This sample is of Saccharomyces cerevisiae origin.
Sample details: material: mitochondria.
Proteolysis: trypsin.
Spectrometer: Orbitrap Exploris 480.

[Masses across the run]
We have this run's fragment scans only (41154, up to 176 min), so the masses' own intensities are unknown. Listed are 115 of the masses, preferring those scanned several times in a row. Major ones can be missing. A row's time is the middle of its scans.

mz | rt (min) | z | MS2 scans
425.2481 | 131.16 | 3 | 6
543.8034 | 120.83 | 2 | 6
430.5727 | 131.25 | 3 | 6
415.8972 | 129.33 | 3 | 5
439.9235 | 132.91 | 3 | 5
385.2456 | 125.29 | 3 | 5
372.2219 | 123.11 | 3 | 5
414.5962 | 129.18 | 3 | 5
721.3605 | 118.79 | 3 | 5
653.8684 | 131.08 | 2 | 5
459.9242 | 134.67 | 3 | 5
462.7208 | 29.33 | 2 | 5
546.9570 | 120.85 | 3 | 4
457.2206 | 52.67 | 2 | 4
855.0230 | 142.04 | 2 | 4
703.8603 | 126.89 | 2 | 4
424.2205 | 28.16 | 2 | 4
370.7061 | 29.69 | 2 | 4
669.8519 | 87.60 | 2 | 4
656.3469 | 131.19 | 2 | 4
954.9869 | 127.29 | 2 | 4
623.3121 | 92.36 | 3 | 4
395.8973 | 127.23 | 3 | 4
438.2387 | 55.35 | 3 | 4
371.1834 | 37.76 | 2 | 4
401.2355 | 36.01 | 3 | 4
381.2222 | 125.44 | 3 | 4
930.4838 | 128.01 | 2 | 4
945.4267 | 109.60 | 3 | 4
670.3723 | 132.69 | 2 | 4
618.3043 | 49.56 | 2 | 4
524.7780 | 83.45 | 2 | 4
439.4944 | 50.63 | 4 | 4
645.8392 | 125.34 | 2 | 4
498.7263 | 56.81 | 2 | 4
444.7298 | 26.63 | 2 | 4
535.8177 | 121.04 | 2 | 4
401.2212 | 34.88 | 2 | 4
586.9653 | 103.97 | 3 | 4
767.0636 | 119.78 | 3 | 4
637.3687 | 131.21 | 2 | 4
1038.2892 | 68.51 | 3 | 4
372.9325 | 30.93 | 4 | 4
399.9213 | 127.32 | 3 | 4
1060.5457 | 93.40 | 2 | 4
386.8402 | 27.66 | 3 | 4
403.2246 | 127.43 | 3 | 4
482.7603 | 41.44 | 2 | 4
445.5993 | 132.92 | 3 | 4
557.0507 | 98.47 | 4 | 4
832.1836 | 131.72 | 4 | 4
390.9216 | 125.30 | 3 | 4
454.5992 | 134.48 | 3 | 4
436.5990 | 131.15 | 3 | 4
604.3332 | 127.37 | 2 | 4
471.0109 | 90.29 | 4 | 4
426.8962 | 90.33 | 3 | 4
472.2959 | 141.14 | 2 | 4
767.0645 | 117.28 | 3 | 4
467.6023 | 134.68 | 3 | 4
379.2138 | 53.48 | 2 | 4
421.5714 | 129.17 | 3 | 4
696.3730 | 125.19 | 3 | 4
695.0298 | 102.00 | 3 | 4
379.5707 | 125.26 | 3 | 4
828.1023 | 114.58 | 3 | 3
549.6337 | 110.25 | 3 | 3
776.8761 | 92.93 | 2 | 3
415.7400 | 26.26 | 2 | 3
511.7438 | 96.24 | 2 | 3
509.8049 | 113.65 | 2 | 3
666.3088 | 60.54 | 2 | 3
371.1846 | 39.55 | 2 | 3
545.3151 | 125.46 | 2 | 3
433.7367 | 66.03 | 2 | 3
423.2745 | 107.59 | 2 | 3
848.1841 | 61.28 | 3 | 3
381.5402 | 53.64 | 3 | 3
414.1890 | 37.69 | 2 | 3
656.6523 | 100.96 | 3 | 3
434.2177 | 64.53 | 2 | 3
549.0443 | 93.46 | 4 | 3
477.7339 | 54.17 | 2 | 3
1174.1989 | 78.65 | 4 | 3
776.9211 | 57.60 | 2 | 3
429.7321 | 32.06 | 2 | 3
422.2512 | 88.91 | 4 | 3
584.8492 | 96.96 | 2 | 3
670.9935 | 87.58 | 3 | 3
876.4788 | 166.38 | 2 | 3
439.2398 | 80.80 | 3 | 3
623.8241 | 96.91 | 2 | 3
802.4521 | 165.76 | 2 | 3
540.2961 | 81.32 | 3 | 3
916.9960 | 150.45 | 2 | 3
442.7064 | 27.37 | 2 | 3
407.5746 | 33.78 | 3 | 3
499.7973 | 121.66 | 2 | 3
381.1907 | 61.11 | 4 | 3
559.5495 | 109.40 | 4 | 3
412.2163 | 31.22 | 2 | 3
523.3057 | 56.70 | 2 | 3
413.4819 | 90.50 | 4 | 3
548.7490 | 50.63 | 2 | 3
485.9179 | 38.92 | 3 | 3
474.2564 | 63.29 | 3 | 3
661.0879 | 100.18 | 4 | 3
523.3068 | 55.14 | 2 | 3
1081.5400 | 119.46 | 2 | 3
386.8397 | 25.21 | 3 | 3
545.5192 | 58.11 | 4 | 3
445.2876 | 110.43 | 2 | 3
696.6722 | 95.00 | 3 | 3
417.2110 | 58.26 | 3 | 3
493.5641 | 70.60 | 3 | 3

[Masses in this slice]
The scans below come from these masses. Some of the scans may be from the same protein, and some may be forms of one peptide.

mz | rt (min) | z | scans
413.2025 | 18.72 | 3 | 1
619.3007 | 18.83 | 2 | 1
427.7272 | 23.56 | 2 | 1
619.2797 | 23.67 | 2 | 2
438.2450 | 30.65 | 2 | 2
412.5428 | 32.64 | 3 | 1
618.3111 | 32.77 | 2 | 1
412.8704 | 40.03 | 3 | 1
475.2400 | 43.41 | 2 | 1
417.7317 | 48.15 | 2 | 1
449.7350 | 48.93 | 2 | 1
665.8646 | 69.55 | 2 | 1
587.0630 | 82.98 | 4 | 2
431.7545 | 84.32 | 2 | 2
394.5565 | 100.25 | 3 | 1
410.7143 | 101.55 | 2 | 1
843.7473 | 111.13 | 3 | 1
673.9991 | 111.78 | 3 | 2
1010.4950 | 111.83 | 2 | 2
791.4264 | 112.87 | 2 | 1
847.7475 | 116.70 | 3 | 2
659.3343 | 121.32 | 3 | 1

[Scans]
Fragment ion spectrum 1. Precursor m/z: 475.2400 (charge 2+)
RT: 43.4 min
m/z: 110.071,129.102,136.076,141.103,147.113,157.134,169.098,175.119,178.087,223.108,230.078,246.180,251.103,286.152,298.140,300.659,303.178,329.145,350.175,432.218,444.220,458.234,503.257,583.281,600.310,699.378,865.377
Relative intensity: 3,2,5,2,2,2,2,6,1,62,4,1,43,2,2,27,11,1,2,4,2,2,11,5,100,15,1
Best hit: SYVPAEQR 0.99
Source protein: Protein SCO1, mitochondrial (SCO1, P23833)
Fragment assignments:
m/z 175.119: y1
m/z 303.178: y2
m/z 432.218: y3
m/z 503.257: y4
m/z 600.310: y5
m/z 300.659: y5++
m/z 699.378: y6
m/z 251.103: b2
m/z 350.175: b3
m/z 286.152: y2-NH3
m/z 583.281: y5-NH3
m/z 223.108: a2
m/z 141.103: internal PA-CO
m/z 169.098: internal PA
m/z 298.140: internal PAE
m/z 329.145: internal AEQ
m/z 136.076: Y immonium

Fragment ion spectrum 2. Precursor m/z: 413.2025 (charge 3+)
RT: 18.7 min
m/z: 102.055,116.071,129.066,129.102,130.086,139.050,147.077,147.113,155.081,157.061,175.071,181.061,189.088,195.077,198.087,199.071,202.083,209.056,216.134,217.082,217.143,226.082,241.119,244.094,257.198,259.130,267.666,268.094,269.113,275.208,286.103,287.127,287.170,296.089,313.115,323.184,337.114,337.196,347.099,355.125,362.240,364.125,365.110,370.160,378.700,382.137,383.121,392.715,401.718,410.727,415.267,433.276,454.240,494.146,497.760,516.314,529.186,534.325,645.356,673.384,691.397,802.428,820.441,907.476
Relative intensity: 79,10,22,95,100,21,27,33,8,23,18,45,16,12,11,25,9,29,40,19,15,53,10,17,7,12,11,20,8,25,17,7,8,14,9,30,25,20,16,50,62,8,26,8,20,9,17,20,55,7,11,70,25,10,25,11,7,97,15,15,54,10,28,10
Best hit: ENSSE[Methyl]E[Methyl]TASKK 0.90
Source protein: Dihydrolipoyllysine-residue succinyltransferase component of 2-oxoglutarate dehydrogenase complex, mitochondrial (KGD2, P19262)
Fragment assignments:
m/z 147.113: y1
m/z 275.208: y2
m/z 362.240: y3
m/z 433.276: y4
m/z 217.143: y4++
m/z 534.325: y5
m/z 267.666: y5++
m/z 820.441: y7
m/z 410.727: y7++
m/z 907.476: y8
m/z 454.240: y8++
m/z 497.760: y9++
m/z 244.094: b2
m/z 129.102: y1-H2O
m/z 130.086: y1-NH3
m/z 257.198: y2-H2O
m/z 415.267: y4-H2O
m/z 516.314: y5-H2O
m/z 802.428: y7-H2O
m/z 401.718: y7-H2O++
m/z 226.082: b2-H2O
m/z 313.115: b3-H2O
m/z 102.055: a1
m/z 147.077: internal SS-CO
m/z 157.061: internal SS-H2O
m/z 175.071: internal SS
m/z 202.083: internal NS
m/z 216.134: internal SK
m/z 259.130: internal E[Methyl]E[Methyl]-CO
m/z 269.113: internal E[Methyl]E[Methyl]-H2O
m/z 287.127: internal E[Methyl]E[Methyl]
m/z 287.170: internal ASK

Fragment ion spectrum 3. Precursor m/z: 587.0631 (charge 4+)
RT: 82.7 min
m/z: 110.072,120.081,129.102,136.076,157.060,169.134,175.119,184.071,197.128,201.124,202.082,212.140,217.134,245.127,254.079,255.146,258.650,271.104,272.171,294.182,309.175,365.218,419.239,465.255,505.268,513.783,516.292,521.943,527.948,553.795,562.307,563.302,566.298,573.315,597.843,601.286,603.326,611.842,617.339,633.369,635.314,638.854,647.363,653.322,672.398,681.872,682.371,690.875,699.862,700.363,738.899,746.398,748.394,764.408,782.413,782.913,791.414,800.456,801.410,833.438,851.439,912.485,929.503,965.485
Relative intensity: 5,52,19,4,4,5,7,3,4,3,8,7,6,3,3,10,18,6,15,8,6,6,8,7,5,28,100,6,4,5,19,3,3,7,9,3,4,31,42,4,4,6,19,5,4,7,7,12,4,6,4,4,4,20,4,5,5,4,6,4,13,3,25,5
Best hit: KTVSK[Carbamidomethyl]AQEPPVASNSFTPFPR 0.70
Source protein: Dihydrolipoyllysine-residue succinyltransferase component of 2-oxoglutarate dehydrogenase complex, mitochondrial (KGD2, P19262), if the peptide is right
Fragment assignments:
m/z 175.119: y1
m/z 272.171: y2
m/z 419.239: y3
m/z 516.292: y4
m/z 258.650: y4++
m/z 617.339: y5
m/z 309.175: y5++
m/z 764.408: y6
m/z 851.439: y7
m/z 965.485: y8
m/z 201.124: b5+++
m/z 672.398: b6
m/z 800.456: b7
m/z 929.503: b8
m/z 465.255: b8++
m/z 513.783: b9++
m/z 562.307: b10++
m/z 611.842: b11++
m/z 647.363: b12++
m/z 690.875: b13++
m/z 791.414: b15++
m/z 527.948: b15+++
m/z 255.146: y2-NH3
m/z 746.398: y6-H2O
m/z 699.862: y13-H2O++
m/z 212.140: b2-H2O
m/z 912.485: b8-NH3
m/z 505.268: b9-NH3++
m/z 553.795: b10-NH3++
m/z 603.326: b11-NH3++
m/z 681.872: b13-H2O++
m/z 738.899: b14-H2O++
m/z 782.413: b15-H2O++
m/z 169.134: internal PV-CO
m/z 184.071: internal SN-H2O
m/z 197.128: internal PV
m/z 202.082: internal SN
m/z 217.134: internal PF-CO
m/z 245.127: internal PF
m/z 294.182: internal PPV
m/z 365.218: internal PPVA
m/z 120.081: F immonium
m/z 682.371: b13-H2O++ 13C
m/z 700.363: y13-H2O++ 13C
m/z 782.913: b15-H2O++ 13C

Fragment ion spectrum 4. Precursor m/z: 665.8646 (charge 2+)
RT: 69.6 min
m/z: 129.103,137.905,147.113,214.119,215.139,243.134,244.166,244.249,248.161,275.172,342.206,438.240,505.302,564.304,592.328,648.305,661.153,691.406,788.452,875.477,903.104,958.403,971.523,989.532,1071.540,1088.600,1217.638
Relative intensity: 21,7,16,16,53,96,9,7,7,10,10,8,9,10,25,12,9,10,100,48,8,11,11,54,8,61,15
Best hit: IEVNSPVSGTVTK 0.99
Source protein: Dihydrolipoyllysine-residue succinyltransferase component of 2-oxoglutarate dehydrogenase complex, mitochondrial (KGD2, P19262)
Fragment assignments:
m/z 147.113: y1
m/z 248.161: y2
m/z 505.302: y5
m/z 592.328: y6
m/z 691.406: y7
m/z 788.452: y8
m/z 875.477: y9
m/z 438.240: y9++
m/z 989.532: y10
m/z 1088.600: y11
m/z 1217.638: y12
m/z 243.134: b2
m/z 342.206: b3
m/z 129.103: y1-H2O
m/z 971.523: y10-H2O
m/z 215.139: a2
m/z 214.119: internal VN

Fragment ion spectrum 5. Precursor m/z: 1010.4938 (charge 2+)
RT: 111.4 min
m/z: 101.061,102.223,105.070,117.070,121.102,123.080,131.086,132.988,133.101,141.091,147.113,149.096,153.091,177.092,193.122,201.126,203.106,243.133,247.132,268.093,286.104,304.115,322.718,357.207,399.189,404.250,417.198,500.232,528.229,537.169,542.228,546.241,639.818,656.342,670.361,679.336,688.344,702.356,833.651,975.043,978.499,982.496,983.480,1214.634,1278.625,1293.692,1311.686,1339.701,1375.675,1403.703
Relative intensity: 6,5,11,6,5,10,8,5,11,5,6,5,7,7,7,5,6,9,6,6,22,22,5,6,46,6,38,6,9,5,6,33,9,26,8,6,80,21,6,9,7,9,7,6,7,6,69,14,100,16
Best hit: [Formyl]-STSIEVPPM[Oxidation]AESLTEGSLK 0.35
Source protein: Dihydrolipoyllysine-residue succinyltransferase component of 2-oxoglutarate dehydrogenase complex, mitochondrial (KGD2, P19262), if the peptide is right
Fragment assignments:
m/z 147.113: y1
m/z 404.250: y4
m/z 1278.625: y12
m/z 639.818: y12++
m/z 1375.675: y13
m/z 688.344: y13++
m/z 304.115: b3
m/z 417.198: b4
m/z 546.241: b5
m/z 1214.634: y12-CH4SO
m/z 1311.686: y13-CH4SO
m/z 656.342: y13-CH4SO++
m/z 679.336: y13-H2O++
m/z 286.104: b3-H2O
m/z 399.189: b4-H2O
m/z 528.229: b5-H2O
m/z 978.499: prec-CH4SO++
m/z 243.133: internal IE
m/z 542.228: internal PPM[Oxidation]AE

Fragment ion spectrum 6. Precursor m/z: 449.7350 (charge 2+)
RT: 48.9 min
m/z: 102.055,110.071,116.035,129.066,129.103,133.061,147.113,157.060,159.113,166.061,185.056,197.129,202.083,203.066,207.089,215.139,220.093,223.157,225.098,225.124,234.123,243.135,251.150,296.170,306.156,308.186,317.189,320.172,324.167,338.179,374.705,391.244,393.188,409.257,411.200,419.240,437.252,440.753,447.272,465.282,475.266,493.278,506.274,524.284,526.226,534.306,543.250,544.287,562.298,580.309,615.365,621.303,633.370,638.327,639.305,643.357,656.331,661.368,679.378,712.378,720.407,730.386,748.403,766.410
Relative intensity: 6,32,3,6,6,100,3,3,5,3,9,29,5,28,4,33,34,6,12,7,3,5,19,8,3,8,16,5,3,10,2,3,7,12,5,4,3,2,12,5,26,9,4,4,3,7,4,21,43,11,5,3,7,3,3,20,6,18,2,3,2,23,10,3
Best hit: EILHSVSN 0.99
Source protein: Large ribosomal subunit protein uL4m (YML6, P51998)
Fragment assignments:
m/z 133.061: y1
m/z 220.093: y2
m/z 543.250: y5
m/z 656.331: y6
m/z 243.135: b2
m/z 493.278: b4
m/z 580.309: b5
m/z 679.378: b6
m/z 766.410: b7
m/z 116.035: y1-NH3
m/z 202.083: y2-H2O
m/z 203.066: y2-NH3
m/z 526.226: y5-NH3
m/z 638.327: y6-H2O
m/z 639.305: y6-NH3
m/z 225.124: b2-H2O
m/z 475.266: b4-H2O
m/z 562.298: b5-H2O
m/z 661.368: b6-H2O
m/z 748.403: b7-H2O
m/z 374.705: b7-H2O++
m/z 102.055: a1
m/z 215.139: a2
m/z 465.282: a4
m/z 207.089: internal HS-H2O
m/z 223.157: internal LH-CO
m/z 225.098: internal HS
m/z 251.150: internal LH
m/z 306.156: internal HSV-H2O
m/z 324.167: internal HSV
m/z 411.200: internal HSVS
m/z 437.252: internal LHSV
m/z 110.071: H immonium

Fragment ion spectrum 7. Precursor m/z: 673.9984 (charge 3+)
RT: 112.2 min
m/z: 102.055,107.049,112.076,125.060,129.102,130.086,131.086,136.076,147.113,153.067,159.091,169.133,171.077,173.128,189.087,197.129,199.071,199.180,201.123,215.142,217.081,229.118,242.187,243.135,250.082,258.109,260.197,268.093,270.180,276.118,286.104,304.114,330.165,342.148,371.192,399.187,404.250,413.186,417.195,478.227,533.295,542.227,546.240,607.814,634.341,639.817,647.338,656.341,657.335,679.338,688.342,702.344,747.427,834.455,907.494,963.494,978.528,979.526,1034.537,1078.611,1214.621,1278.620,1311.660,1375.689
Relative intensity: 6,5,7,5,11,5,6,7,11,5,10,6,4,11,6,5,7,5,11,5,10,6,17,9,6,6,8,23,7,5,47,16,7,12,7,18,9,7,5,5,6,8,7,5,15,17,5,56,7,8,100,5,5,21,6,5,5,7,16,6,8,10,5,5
Best hit: [Formyl]-STSIEVPPM[Oxidation]AESLTEGSLK 0.85
Source protein: Dihydrolipoyllysine-residue succinyltransferase component of 2-oxoglutarate dehydrogenase complex, mitochondrial (KGD2, P19262)
Fragment assignments:
m/z 147.113: y1
m/z 260.197: y2
m/z 404.250: y4
m/z 533.295: y5
m/z 634.341: y6
m/z 747.427: y7
m/z 834.455: y8
m/z 963.494: y9
m/z 1034.537: y10
m/z 1278.620: y12
m/z 639.817: y12++
m/z 1375.689: y13
m/z 688.342: y13++
m/z 217.081: b2
m/z 304.114: b3
m/z 417.195: b4
m/z 546.240: b5
m/z 129.102: y1-H2O
m/z 130.086: y1-NH3
m/z 242.187: y2-H2O
m/z 1214.621: y12-CH4SO
m/z 607.814: y12-CH4SO++
m/z 656.341: y13-CH4SO++
m/z 679.338: y13-H2O++
m/z 199.071: b2-H2O
m/z 286.104: b3-H2O
m/z 399.187: b4-H2O
m/z 189.087: a2
m/z 276.118: a3
m/z 169.133: internal VP-CO
m/z 173.128: internal SI-CO
m/z 197.129: internal VP
m/z 201.123: internal SI
m/z 229.118: internal EV
m/z 243.135: internal IE
m/z 330.165: internal SIE
m/z 342.148: internal PPM[Oxidation]
m/z 413.186: internal PPM[Oxidation]A
m/z 542.227: internal PPM[Oxidation]AE
m/z 102.055: E immonium

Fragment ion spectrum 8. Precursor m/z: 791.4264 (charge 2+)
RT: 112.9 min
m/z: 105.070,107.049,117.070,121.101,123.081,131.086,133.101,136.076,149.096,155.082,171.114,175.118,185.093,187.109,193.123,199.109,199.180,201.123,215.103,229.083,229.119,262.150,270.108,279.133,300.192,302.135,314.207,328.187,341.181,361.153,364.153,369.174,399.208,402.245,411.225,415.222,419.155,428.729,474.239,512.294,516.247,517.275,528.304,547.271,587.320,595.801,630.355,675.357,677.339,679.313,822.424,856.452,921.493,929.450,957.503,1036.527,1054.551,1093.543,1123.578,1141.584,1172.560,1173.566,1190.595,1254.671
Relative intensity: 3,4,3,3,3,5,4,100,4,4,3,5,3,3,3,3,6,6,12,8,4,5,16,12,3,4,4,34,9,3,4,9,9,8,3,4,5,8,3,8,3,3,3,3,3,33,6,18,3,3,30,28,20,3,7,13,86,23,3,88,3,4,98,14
Best hit: VDLISPTPELDLNR 0.99
Source protein: Large ribosomal subunit protein uL4m (YML6, P51998)
Fragment assignments:
m/z 175.118: y1
m/z 402.245: y3
m/z 517.275: y4
m/z 630.355: y5
m/z 856.452: y7
m/z 428.729: y7++
m/z 957.503: y8
m/z 1054.551: y9
m/z 1141.584: y10
m/z 1254.671: y11
m/z 215.103: b2
m/z 328.187: b3
m/z 528.304: b5
m/z 1123.578: y10-H2O
m/z 187.109: a2
m/z 300.192: a3
m/z 314.207: internal LIS

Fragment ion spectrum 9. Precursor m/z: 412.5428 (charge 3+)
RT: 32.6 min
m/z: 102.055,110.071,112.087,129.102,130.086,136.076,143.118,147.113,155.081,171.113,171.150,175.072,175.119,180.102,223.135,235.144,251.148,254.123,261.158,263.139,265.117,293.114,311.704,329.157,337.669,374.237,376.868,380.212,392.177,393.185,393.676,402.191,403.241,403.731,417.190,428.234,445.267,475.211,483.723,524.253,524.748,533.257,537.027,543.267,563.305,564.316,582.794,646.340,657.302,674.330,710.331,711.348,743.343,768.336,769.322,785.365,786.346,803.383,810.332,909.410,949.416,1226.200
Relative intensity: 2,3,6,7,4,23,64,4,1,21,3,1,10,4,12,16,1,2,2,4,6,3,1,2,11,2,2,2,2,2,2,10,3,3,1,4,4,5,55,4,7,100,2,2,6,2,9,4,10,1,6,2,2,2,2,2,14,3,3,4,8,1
Best hit: AVVYENDNRR 0.99
Source protein: Large ribosomal subunit protein uL4m (YML6, P51998)
Fragment assignments:
m/z 175.119: y1
m/z 445.267: y3
m/z 223.135: y3++
m/z 674.330: y5
m/z 337.669: y5++
m/z 803.383: y6
m/z 402.191: y6++
m/z 483.723: y7++
m/z 533.257: y8++
m/z 582.794: y9++
m/z 171.113: b2
m/z 428.234: y3-NH3
m/z 543.267: y4-NH3
m/z 657.302: y5-NH3
m/z 329.157: y5-NH3++
m/z 785.365: y6-H2O
m/z 786.346: y6-NH3
m/z 393.185: y6-H2O++
m/z 393.676: y6-NH3++
m/z 949.416: y7-NH3
m/z 475.211: y7-NH3++
m/z 524.253: y8-H2O++
m/z 524.748: y8-NH3++
m/z 143.118: a2
m/z 235.144: internal VY-CO
m/z 263.139: internal VY
m/z 265.117: internal YE-CO
m/z 293.114: internal YE
m/z 102.055: E immonium
m/z 112.087: R-NH3 immonium
m/z 136.076: Y immonium

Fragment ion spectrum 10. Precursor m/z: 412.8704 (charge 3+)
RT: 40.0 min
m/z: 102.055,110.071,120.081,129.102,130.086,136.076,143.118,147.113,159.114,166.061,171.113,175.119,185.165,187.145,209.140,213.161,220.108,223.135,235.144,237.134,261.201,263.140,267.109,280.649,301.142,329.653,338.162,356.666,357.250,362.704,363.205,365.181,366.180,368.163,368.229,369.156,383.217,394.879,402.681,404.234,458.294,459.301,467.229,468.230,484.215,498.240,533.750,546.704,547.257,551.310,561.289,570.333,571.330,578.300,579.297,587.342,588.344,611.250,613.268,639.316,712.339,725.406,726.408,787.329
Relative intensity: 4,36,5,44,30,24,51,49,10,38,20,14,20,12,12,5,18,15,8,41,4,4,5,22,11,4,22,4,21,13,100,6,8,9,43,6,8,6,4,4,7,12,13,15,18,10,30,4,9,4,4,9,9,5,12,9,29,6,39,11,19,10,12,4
Against scan 9, the neutral mass is about 0.98 Da heavier. The peaks in common include scan 9's b2, y1 and y3++. Moved by the same mass, divided by the ion's charge: that scan's y5++ to 338.162, y6++ to 402.681, y7++ to 484.215, y8++ to 533.750.
Best hit: AVVYEN[Deamidated]DNRR 0.98
Source protein: Large ribosomal subunit protein uL4m (YML6, P51998)
Fragment assignments:
m/z 175.119: y1
m/z 223.135: y3++
m/z 280.649: y4++
m/z 338.162: y5++
m/z 402.681: y6++
m/z 484.215: y7++
m/z 533.750: y8++
m/z 171.113: b2
m/z 787.329: y6-NH3
m/z 143.118: a2
m/z 102.055: E immonium
m/z 136.076: Y immonium

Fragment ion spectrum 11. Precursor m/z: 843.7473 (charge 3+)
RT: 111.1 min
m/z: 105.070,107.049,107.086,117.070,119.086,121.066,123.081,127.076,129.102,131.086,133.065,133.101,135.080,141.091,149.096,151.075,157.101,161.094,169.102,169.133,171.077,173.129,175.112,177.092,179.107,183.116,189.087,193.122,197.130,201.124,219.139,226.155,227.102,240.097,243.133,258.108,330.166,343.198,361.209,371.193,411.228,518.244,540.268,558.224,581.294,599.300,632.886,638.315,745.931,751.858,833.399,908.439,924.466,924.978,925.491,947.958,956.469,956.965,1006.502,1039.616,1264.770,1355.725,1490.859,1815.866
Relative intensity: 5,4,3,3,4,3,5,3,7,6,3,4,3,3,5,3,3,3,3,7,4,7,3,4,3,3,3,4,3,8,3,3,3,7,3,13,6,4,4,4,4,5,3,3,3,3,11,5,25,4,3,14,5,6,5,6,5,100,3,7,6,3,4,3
Best hit: STSIEVPPM[Dioxidation]AESLTEGSLKEYTK 0.35
Source protein: Dihydrolipoyllysine-residue succinyltransferase component of 2-oxoglutarate dehydrogenase complex, mitochondrial (KGD2, P19262), if the peptide is right
Fragment assignments:
m/z 411.228: y3
m/z 540.268: y4
m/z 925.491: y8
m/z 1355.725: y12
m/z 1815.866: y16
m/z 908.439: y16++
m/z 956.965: y17++
m/z 1006.502: y18++
m/z 189.087: b2
m/z 518.244: b5
m/z 129.102: y1-H2O
m/z 947.958: y17-H2O++
m/z 171.077: b2-H2O
m/z 258.108: b3-H2O
m/z 371.193: b4-H2O
m/z 599.300: b6-H2O
m/z 161.094: a2
m/z 169.133: internal VP-CO
m/z 173.129: internal SI-CO
m/z 197.130: internal VP
m/z 201.124: internal SI
m/z 243.133: internal IE
m/z 330.166: internal SIE
m/z 558.224: internal PPM[Dioxidation]AE

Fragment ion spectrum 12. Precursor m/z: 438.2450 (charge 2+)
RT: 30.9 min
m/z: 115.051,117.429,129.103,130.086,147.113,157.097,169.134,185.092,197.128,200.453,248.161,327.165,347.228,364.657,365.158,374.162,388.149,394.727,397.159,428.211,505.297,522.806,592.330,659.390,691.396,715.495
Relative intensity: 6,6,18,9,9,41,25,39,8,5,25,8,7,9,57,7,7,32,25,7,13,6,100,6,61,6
Against scan 4, this peptide measures about 455.24 Da lighter. Shared peaks include scan 4's y1, y2, y5, y6 and y7.
Best hit: SPVSGTVTK 0.99
Source protein: Dihydrolipoyllysine-residue succinyltransferase component of 2-oxoglutarate dehydrogenase complex, mitochondrial (KGD2, P19262)
Fragment assignments:
m/z 147.113: y1
m/z 248.161: y2
m/z 347.228: y3
m/z 505.297: y5
m/z 592.330: y6
m/z 691.396: y7
m/z 394.727: y8++
m/z 185.092: b2
m/z 428.211: b5
m/z 129.103: y1-H2O
m/z 130.086: y1-NH3
m/z 157.097: a2
m/z 169.134: internal PV-CO
m/z 197.128: internal PV

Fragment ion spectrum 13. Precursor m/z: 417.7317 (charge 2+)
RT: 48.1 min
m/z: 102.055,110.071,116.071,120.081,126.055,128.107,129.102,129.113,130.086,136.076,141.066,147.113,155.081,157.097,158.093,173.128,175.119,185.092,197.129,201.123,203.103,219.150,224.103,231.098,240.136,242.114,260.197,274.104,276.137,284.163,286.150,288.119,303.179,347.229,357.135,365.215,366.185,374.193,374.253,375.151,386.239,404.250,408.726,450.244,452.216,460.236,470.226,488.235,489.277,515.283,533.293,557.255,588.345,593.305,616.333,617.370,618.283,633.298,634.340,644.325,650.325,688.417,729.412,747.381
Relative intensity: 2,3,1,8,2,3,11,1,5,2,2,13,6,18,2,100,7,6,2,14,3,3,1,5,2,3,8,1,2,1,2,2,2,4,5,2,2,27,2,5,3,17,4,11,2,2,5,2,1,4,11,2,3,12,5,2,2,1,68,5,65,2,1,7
Relative to scan 7, the neutral mass is about 1185.52 Da lighter. Recurring here: that scan's y1, y2, y4, y5 and y6.
Best hit: SLTEGSLK 0.99
Source protein: Dihydrolipoyllysine-residue succinyltransferase component of 2-oxoglutarate dehydrogenase complex, mitochondrial (KGD2, P19262)
Fragment assignments:
m/z 147.113: y1
m/z 260.197: y2
m/z 347.229: y3
m/z 404.250: y4
m/z 533.293: y5
m/z 634.340: y6
m/z 201.123: b2
m/z 488.235: b5
m/z 129.102: y1-H2O
m/z 130.086: y1-NH3
m/z 386.239: y4-H2O
m/z 515.283: y5-H2O
m/z 616.333: y6-H2O
m/z 729.412: y7-H2O
m/z 284.163: b3-H2O
m/z 470.226: b5-H2O
m/z 557.255: b6-H2O
m/z 173.128: a2
m/z 408.726: prec-H2O++
m/z 203.103: internal TE-CO
m/z 231.098: internal TE
m/z 274.104: internal EGS
m/z 288.119: internal TEG
m/z 375.151: internal TEGS
m/z 102.055: E immonium

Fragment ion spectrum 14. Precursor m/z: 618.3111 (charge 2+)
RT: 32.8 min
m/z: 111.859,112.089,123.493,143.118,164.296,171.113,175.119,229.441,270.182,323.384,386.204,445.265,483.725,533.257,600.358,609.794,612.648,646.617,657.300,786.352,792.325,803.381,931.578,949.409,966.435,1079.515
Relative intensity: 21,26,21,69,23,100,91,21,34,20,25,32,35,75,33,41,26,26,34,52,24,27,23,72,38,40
Same neutral mass as scan 9, in a different charge state and at about the same time. Recurring here: scan 9's b2, y1, y3, y6, y7++ and y8++.
Best hit: AVVYENDNRR 0.99
Source protein: Large ribosomal subunit protein uL4m (YML6, P51998)
Fragment assignments:
m/z 175.119: y1
m/z 445.265: y3
m/z 803.381: y6
m/z 966.435: y7
m/z 483.725: y7++
m/z 533.257: y8++
m/z 171.113: b2
m/z 270.182: b3
m/z 657.300: y5-NH3
m/z 786.352: y6-NH3
m/z 949.409: y7-NH3
m/z 143.118: a2
m/z 609.794: prec-NH3++
m/z 112.089: R-NH3 immonium

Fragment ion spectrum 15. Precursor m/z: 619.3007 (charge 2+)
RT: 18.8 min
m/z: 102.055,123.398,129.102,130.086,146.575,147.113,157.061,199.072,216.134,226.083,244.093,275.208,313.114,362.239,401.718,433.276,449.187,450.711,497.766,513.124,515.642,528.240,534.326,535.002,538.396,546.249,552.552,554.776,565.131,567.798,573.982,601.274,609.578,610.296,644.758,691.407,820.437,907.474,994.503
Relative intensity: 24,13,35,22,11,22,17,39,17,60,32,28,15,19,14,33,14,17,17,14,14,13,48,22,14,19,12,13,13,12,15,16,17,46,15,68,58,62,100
The same neutral mass as scan 2, at another charge and at about the same time. The peaks in common include scan 2's b2, y1, y2, y3, y4, y5, y7 and y8.
Best hit: ENSSE[Methyl]E[Methyl]TASKK 0.90
Source protein: Dihydrolipoyllysine-residue succinyltransferase component of 2-oxoglutarate dehydrogenase complex, mitochondrial (KGD2, P19262)
Fragment assignments:
m/z 147.113: y1
m/z 275.208: y2
m/z 362.239: y3
m/z 433.276: y4
m/z 534.326: y5
m/z 820.437: y7
m/z 907.474: y8
m/z 994.503: y9
m/z 554.776: y10++
m/z 244.093: b2
m/z 546.249: b10++
m/z 129.102: y1-H2O
m/z 130.086: y1-NH3
m/z 401.718: y7-H2O++
m/z 226.083: b2-H2O
m/z 313.114: b3-H2O
m/z 102.055: a1
m/z 610.296: prec-H2O++
m/z 216.134: internal SK

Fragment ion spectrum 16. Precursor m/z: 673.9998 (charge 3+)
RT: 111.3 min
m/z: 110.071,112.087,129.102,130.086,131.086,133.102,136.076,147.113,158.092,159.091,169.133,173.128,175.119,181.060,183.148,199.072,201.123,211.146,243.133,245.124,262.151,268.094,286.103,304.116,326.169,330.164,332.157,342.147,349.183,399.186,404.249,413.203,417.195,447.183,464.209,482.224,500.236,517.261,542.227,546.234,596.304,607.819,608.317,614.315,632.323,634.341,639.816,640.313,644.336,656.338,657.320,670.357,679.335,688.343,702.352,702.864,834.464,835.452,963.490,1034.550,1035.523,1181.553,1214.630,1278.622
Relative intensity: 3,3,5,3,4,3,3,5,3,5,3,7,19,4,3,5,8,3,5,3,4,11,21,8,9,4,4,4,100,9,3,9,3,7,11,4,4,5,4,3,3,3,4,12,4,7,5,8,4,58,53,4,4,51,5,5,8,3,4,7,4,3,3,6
Same precursor as scan 7. Shared peaks include scan 7's y4, y6, y8, y9, y10, y12, y12++ and y13++.
Best hit: [Formyl]-STSIEVPPM[Oxidation]AESLTEGSLK 0.80
Source protein: Dihydrolipoyllysine-residue succinyltransferase component of 2-oxoglutarate dehydrogenase complex, mitochondrial (KGD2, P19262), if the peptide is right
Fragment assignments:
m/z 147.113: y1
m/z 404.249: y4
m/z 634.341: y6
m/z 834.464: y8
m/z 963.490: y9
m/z 1034.550: y10
m/z 1181.553: y11
m/z 1278.622: y12
m/z 639.816: y12++
m/z 688.343: y13++
m/z 304.116: b3
m/z 417.195: b4
m/z 546.234: b5
m/z 129.102: y1-H2O
m/z 130.086: y1-NH3
m/z 1214.630: y12-CH4SO
m/z 607.819: y12-CH4SO++
m/z 679.335: y13-H2O++
m/z 199.072: b2-H2O
m/z 286.103: b3-H2O
m/z 399.186: b4-H2O
m/z 326.169: internal EVP
m/z 330.164: internal SIE
m/z 342.147: internal PPM[Oxidation]
m/z 542.227: internal PPM[Oxidation]AE
m/z 608.317: y12-CH4SO++ 13C
m/z 640.313: y12++ 13C

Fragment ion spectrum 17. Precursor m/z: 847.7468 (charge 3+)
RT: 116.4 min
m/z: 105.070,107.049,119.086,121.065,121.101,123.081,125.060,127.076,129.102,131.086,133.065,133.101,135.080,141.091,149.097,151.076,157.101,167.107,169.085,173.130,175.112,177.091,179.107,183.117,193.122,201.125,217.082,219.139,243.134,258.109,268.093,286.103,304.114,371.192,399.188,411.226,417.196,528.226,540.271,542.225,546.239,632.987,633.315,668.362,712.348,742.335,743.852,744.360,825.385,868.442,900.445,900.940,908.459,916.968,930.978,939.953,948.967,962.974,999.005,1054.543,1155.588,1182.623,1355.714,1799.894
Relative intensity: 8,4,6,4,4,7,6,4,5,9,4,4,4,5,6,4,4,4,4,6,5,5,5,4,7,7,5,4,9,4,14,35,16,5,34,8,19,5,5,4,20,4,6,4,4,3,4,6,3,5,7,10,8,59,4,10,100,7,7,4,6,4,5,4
Relative to scan 7, this peptide measures about 521.25 Da heavier. The peaks in common include scan 7's b2, b3, b4 and b5. Moved by the same mass: scan 7's y1 to 668.362 (y5 here), y5 to 1054.543 (y9 here), y6 to 1155.588 (y10 here), y8 to 1355.714 (y12 here), y12 to 1799.894 (y16 here).
Best hit: [Formyl]-STSIEVPPM[Oxidation]AESLTEGSLKEYTK 0.80
Source protein: Dihydrolipoyllysine-residue succinyltransferase component of 2-oxoglutarate dehydrogenase complex, mitochondrial (KGD2, P19262), if the peptide is right
Fragment assignments:
m/z 411.226: y3
m/z 540.271: y4
m/z 668.362: y5
m/z 1054.543: y9
m/z 1155.588: y10
m/z 1355.714: y12
m/z 1799.894: y16
m/z 900.445: y16++
m/z 948.967: y17++
m/z 217.082: b2
m/z 304.114: b3
m/z 417.196: b4
m/z 546.239: b5
m/z 129.102: y1-H2O
m/z 908.459: y8-NH3
m/z 868.442: y16-CH4SO++
m/z 916.968: y17-CH4SO++
m/z 939.953: y17-H2O++
m/z 286.103: b3-H2O
m/z 399.188: b4-H2O
m/z 528.226: b5-H2O
m/z 173.130: internal SI-CO
m/z 201.125: internal SI
m/z 243.134: internal IE
m/z 542.225: internal PPM[Oxidation]AE
m/z 900.940: y16++ 13C

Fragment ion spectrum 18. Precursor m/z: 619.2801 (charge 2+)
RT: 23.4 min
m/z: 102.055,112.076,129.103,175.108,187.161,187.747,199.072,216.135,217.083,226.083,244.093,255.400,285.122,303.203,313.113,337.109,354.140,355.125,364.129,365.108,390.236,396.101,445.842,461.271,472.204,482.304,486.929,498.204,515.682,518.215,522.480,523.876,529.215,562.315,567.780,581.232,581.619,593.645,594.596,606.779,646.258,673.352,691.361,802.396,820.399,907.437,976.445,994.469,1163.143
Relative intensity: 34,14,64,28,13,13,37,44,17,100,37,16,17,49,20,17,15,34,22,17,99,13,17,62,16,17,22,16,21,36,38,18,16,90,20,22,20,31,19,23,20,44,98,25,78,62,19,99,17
Best hit: ENSSEETASK[Formyl]K 0.75; else ENSSEETASKK[Formyl] 0.15
The fragments leave the site open.
Source protein: Dihydrolipoyllysine-residue succinyltransferase component of 2-oxoglutarate dehydrogenase complex, mitochondrial (KGD2, P19262)
Fragment assignments under the best match:
m/z 303.203: y2
m/z 390.236: y3
m/z 461.271: y4
m/z 562.315: y5
m/z 691.361: y6
m/z 820.399: y7
m/z 907.437: y8
m/z 994.469: y9
m/z 244.093: b2
m/z 129.103: y1-H2O
m/z 673.352: y6-H2O
m/z 802.396: y7-H2O
m/z 226.083: b2-H2O
m/z 313.113: b3-H2O
m/z 102.055: a1
m/z 199.072: internal SE-H2O
m/z 217.083: internal SE

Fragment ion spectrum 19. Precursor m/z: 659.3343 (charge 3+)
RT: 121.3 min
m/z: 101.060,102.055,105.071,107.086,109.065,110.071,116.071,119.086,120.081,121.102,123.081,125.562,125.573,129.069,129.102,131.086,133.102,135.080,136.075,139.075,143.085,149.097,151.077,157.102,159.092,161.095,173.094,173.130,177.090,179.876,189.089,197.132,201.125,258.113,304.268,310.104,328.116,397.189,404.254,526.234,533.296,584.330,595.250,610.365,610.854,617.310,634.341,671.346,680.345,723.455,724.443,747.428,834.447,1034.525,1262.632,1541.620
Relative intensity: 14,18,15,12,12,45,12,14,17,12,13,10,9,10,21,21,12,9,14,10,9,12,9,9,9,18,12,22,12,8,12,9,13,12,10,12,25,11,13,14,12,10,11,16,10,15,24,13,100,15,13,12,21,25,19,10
Compared with scan 13, this peptide measures about 1141.53 Da heavier. The peaks in common include that scan's y4, y5 and y6.
Best hit: STSIEVPPMAESLTEGSLK 0.99
Source protein: Dihydrolipoyllysine-residue succinyltransferase component of 2-oxoglutarate dehydrogenase complex, mitochondrial (KGD2, P19262)
Fragment assignments:
m/z 404.254: y4
m/z 533.296: y5
m/z 634.341: y6
m/z 747.428: y7
m/z 834.447: y8
m/z 1034.525: y10
m/z 1262.632: y12
m/z 680.345: y13++
m/z 189.089: b2
m/z 617.310: b6
m/z 129.102: y1-H2O
m/z 671.346: y13-H2O++
m/z 258.113: b3-H2O
m/z 161.095: a2
m/z 397.189: internal PPMA
m/z 526.234: internal PPMAE
m/z 102.055: E immonium

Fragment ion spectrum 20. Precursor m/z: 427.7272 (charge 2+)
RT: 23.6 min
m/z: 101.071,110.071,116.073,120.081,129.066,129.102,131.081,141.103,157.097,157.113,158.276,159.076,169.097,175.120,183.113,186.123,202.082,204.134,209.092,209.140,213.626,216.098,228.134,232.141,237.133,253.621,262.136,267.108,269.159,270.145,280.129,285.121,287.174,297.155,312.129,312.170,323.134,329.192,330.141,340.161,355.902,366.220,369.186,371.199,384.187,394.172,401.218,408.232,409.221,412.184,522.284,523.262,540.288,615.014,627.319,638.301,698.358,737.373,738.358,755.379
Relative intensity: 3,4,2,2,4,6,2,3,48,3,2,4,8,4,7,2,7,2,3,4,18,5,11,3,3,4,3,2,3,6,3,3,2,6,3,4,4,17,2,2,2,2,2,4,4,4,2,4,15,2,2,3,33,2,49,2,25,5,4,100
Best hit: VGASNPPGR 0.99
Source protein: Large ribosomal subunit protein uL4m (YML6, P51998)
Fragment assignments:
m/z 175.120: y1
m/z 232.141: y2
m/z 329.192: y3
m/z 213.626: y4++
m/z 540.288: y5
m/z 627.319: y6
m/z 698.358: y7
m/z 755.379: y8
m/z 157.097: b2
m/z 228.134: b3
m/z 312.170: y3-NH3
m/z 408.232: y4-H2O
m/z 409.221: y4-NH3
m/z 523.262: y5-NH3
m/z 262.136: y5-NH3++
m/z 737.373: y8-H2O
m/z 738.358: y8-NH3
m/z 369.186: y8-H2O++
m/z 297.155: b4-H2O
m/z 412.184: b5-NH3
m/z 129.102: a2
m/z 101.071: internal GA-CO
m/z 129.066: internal GA
m/z 131.081: internal AS-CO
m/z 159.076: internal AS
m/z 202.082: internal SN
m/z 216.098: internal GAS
m/z 330.141: internal GASN

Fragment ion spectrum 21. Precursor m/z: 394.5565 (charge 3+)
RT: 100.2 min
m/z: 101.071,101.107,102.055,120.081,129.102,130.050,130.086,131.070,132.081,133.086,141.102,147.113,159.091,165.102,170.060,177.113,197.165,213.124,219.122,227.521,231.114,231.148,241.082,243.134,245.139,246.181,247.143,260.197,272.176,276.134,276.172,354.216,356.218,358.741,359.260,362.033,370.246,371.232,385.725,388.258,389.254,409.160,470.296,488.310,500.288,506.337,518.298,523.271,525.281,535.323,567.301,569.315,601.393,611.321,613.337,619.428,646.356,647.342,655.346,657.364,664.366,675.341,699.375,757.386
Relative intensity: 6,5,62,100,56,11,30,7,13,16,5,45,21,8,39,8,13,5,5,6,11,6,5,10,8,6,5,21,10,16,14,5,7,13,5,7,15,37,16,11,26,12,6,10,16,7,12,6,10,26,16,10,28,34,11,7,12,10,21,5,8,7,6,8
Best hit: KFLEEFQLK 0.99
Source protein: Large ribosomal subunit protein uL4m (YML6, P51998)
Fragment assignments:
m/z 147.113: y1
m/z 260.197: y2
m/z 388.258: y3
m/z 535.323: y4
m/z 664.366: y5
m/z 276.172: b2
m/z 389.254: b3
m/z 518.298: b4
m/z 647.342: b5
m/z 129.102: y1-H2O
m/z 130.086: y1-NH3
m/z 370.246: y3-H2O
m/z 371.232: y3-NH3
m/z 646.356: y5-H2O
m/z 500.288: b4-H2O
m/z 101.107: a1
m/z 101.071: Q immonium
m/z 102.055: E immonium
m/z 120.081: F immonium

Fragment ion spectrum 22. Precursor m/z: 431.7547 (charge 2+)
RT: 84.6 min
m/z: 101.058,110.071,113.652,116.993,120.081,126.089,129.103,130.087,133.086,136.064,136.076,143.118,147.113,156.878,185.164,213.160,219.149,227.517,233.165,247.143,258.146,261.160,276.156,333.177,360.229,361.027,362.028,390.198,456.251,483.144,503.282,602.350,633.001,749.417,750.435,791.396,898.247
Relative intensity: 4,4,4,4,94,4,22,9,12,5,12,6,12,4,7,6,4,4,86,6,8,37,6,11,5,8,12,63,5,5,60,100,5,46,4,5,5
Best hit: LFVIGGEK 0.99
Source protein: Large ribosomal subunit protein uL4m (YML6, P51998)
Fragment assignments:
m/z 147.113: y1
m/z 276.156: y2
m/z 333.177: y3
m/z 390.198: y4
m/z 503.282: y5
m/z 602.350: y6
m/z 749.417: y7
m/z 261.160: b2
m/z 360.229: b3
m/z 129.103: y1-H2O
m/z 130.087: y1-NH3
m/z 258.146: y2-H2O
m/z 233.165: a2
m/z 185.164: internal VI-CO
m/z 213.160: internal VI
m/z 219.149: internal FV-CO
m/z 247.143: internal FV
m/z 120.081: F immonium

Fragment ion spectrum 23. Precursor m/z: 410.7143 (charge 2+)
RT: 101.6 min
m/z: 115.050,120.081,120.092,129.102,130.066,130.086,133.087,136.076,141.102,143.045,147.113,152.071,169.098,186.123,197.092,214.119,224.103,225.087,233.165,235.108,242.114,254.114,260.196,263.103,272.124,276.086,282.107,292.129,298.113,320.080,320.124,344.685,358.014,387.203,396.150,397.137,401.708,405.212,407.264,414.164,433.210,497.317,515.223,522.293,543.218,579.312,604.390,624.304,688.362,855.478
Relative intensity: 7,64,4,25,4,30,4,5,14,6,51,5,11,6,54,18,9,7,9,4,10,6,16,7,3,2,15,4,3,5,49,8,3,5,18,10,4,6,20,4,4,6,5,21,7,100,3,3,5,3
Best hit: [Formyl]-NVGDFIK 0.30
Source protein: Dihydrolipoyllysine-residue succinyltransferase component of 2-oxoglutarate dehydrogenase complex, mitochondrial (KGD2, P19262), if the peptide is right
Fragment assignments:
m/z 147.113: y1
m/z 260.196: y2
m/z 407.264: y3
m/z 522.293: y4
m/z 579.312: y5
m/z 143.045: b1
m/z 242.114: b2
m/z 414.164: b4
m/z 129.102: y1-H2O
m/z 130.086: y1-NH3
m/z 224.103: b2-H2O
m/z 225.087: b2-NH3
m/z 282.107: b3-NH3
m/z 396.150: b4-H2O
m/z 397.137: b4-NH3
m/z 543.218: b5-H2O
m/z 115.050: a1
m/z 214.119: a2
m/z 401.708: prec-H2O++
m/z 235.108: internal DF-CO
m/z 263.103: internal DF
m/z 272.124: internal VGD
m/z 320.124: internal GDF
m/z 433.210: internal GDFI
m/z 120.081: F immonium

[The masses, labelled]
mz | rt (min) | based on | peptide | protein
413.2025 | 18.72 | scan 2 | ENSSE[Methyl]E[Methyl]TASKK | KGD2
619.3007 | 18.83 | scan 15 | ENSSE[Methyl]E[Methyl]TASKK | KGD2
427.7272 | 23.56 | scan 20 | VGASNPPGR | YML6
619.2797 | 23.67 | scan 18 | ENSSEETASK[Formyl]K (site uncertain) | KGD2
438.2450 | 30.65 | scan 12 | SPVSGTVTK | KGD2
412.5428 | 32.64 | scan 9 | AVVYENDNRR | YML6
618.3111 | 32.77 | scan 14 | AVVYENDNRR | YML6
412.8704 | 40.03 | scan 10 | AVVYEN[Deamidated]DNRR | YML6
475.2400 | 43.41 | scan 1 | SYVPAEQR | SCO1
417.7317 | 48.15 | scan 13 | SLTEGSLK | KGD2
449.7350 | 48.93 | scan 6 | EILHSVSN | YML6
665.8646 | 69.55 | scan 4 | IEVNSPVSGTVTK | KGD2
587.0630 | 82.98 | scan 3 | KTVSK[Carbamidomethyl]AQEPPVASNSFTPFPR (uncertain) | KGD2, if the peptide is right
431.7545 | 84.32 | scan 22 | LFVIGGEK | YML6
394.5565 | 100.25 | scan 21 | KFLEEFQLK | YML6
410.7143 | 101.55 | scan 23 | [Formyl]-NVGDFIK (only a guess) | KGD2, if the peptide is right
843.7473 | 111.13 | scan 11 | STSIEVPPM[Dioxidation]AESLTEGSLKEYTK (only a guess) | KGD2, if the peptide is right
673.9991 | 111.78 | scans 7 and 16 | [Formyl]-STSIEVPPM[Oxidation]AESLTEGSLK | KGD2
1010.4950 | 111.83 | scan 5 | [Formyl]-STSIEVPPM[Oxidation]AESLTEGSLK (only a guess) | KGD2, if the peptide is right
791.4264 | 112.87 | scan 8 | VDLISPTPELDLNR | YML6
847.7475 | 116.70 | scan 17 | [Formyl]-STSIEVPPM[Oxidation]AESLTEGSLKEYTK (uncertain) | KGD2, if the peptide is right
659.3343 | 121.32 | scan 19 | STSIEVPPMAESLTEGSLK | KGD2

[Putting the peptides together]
- Scans 2, 4, 7, 12, 13, 15, 18 and 19: 5 peptides of Dihydrolipoyllysine-residue succinyltransferase component of 2-oxoglutarate dehydrogenase complex, mitochondrial (KGD2, P19262). These scans cover residues 73-91, 117-129 and 178-188 of its 463 residues. Scans 3, 5, 11, 16, 17 and 23 may belong here too.
- Scans 6, 8, 9, 10, 14, 20, 21 and 22: 6 peptides of Large ribosomal subunit protein uL4m (YML6, P51998). These scans cover residues 77-95, 165-186, 209-217 and 279-286 of its 286 residues.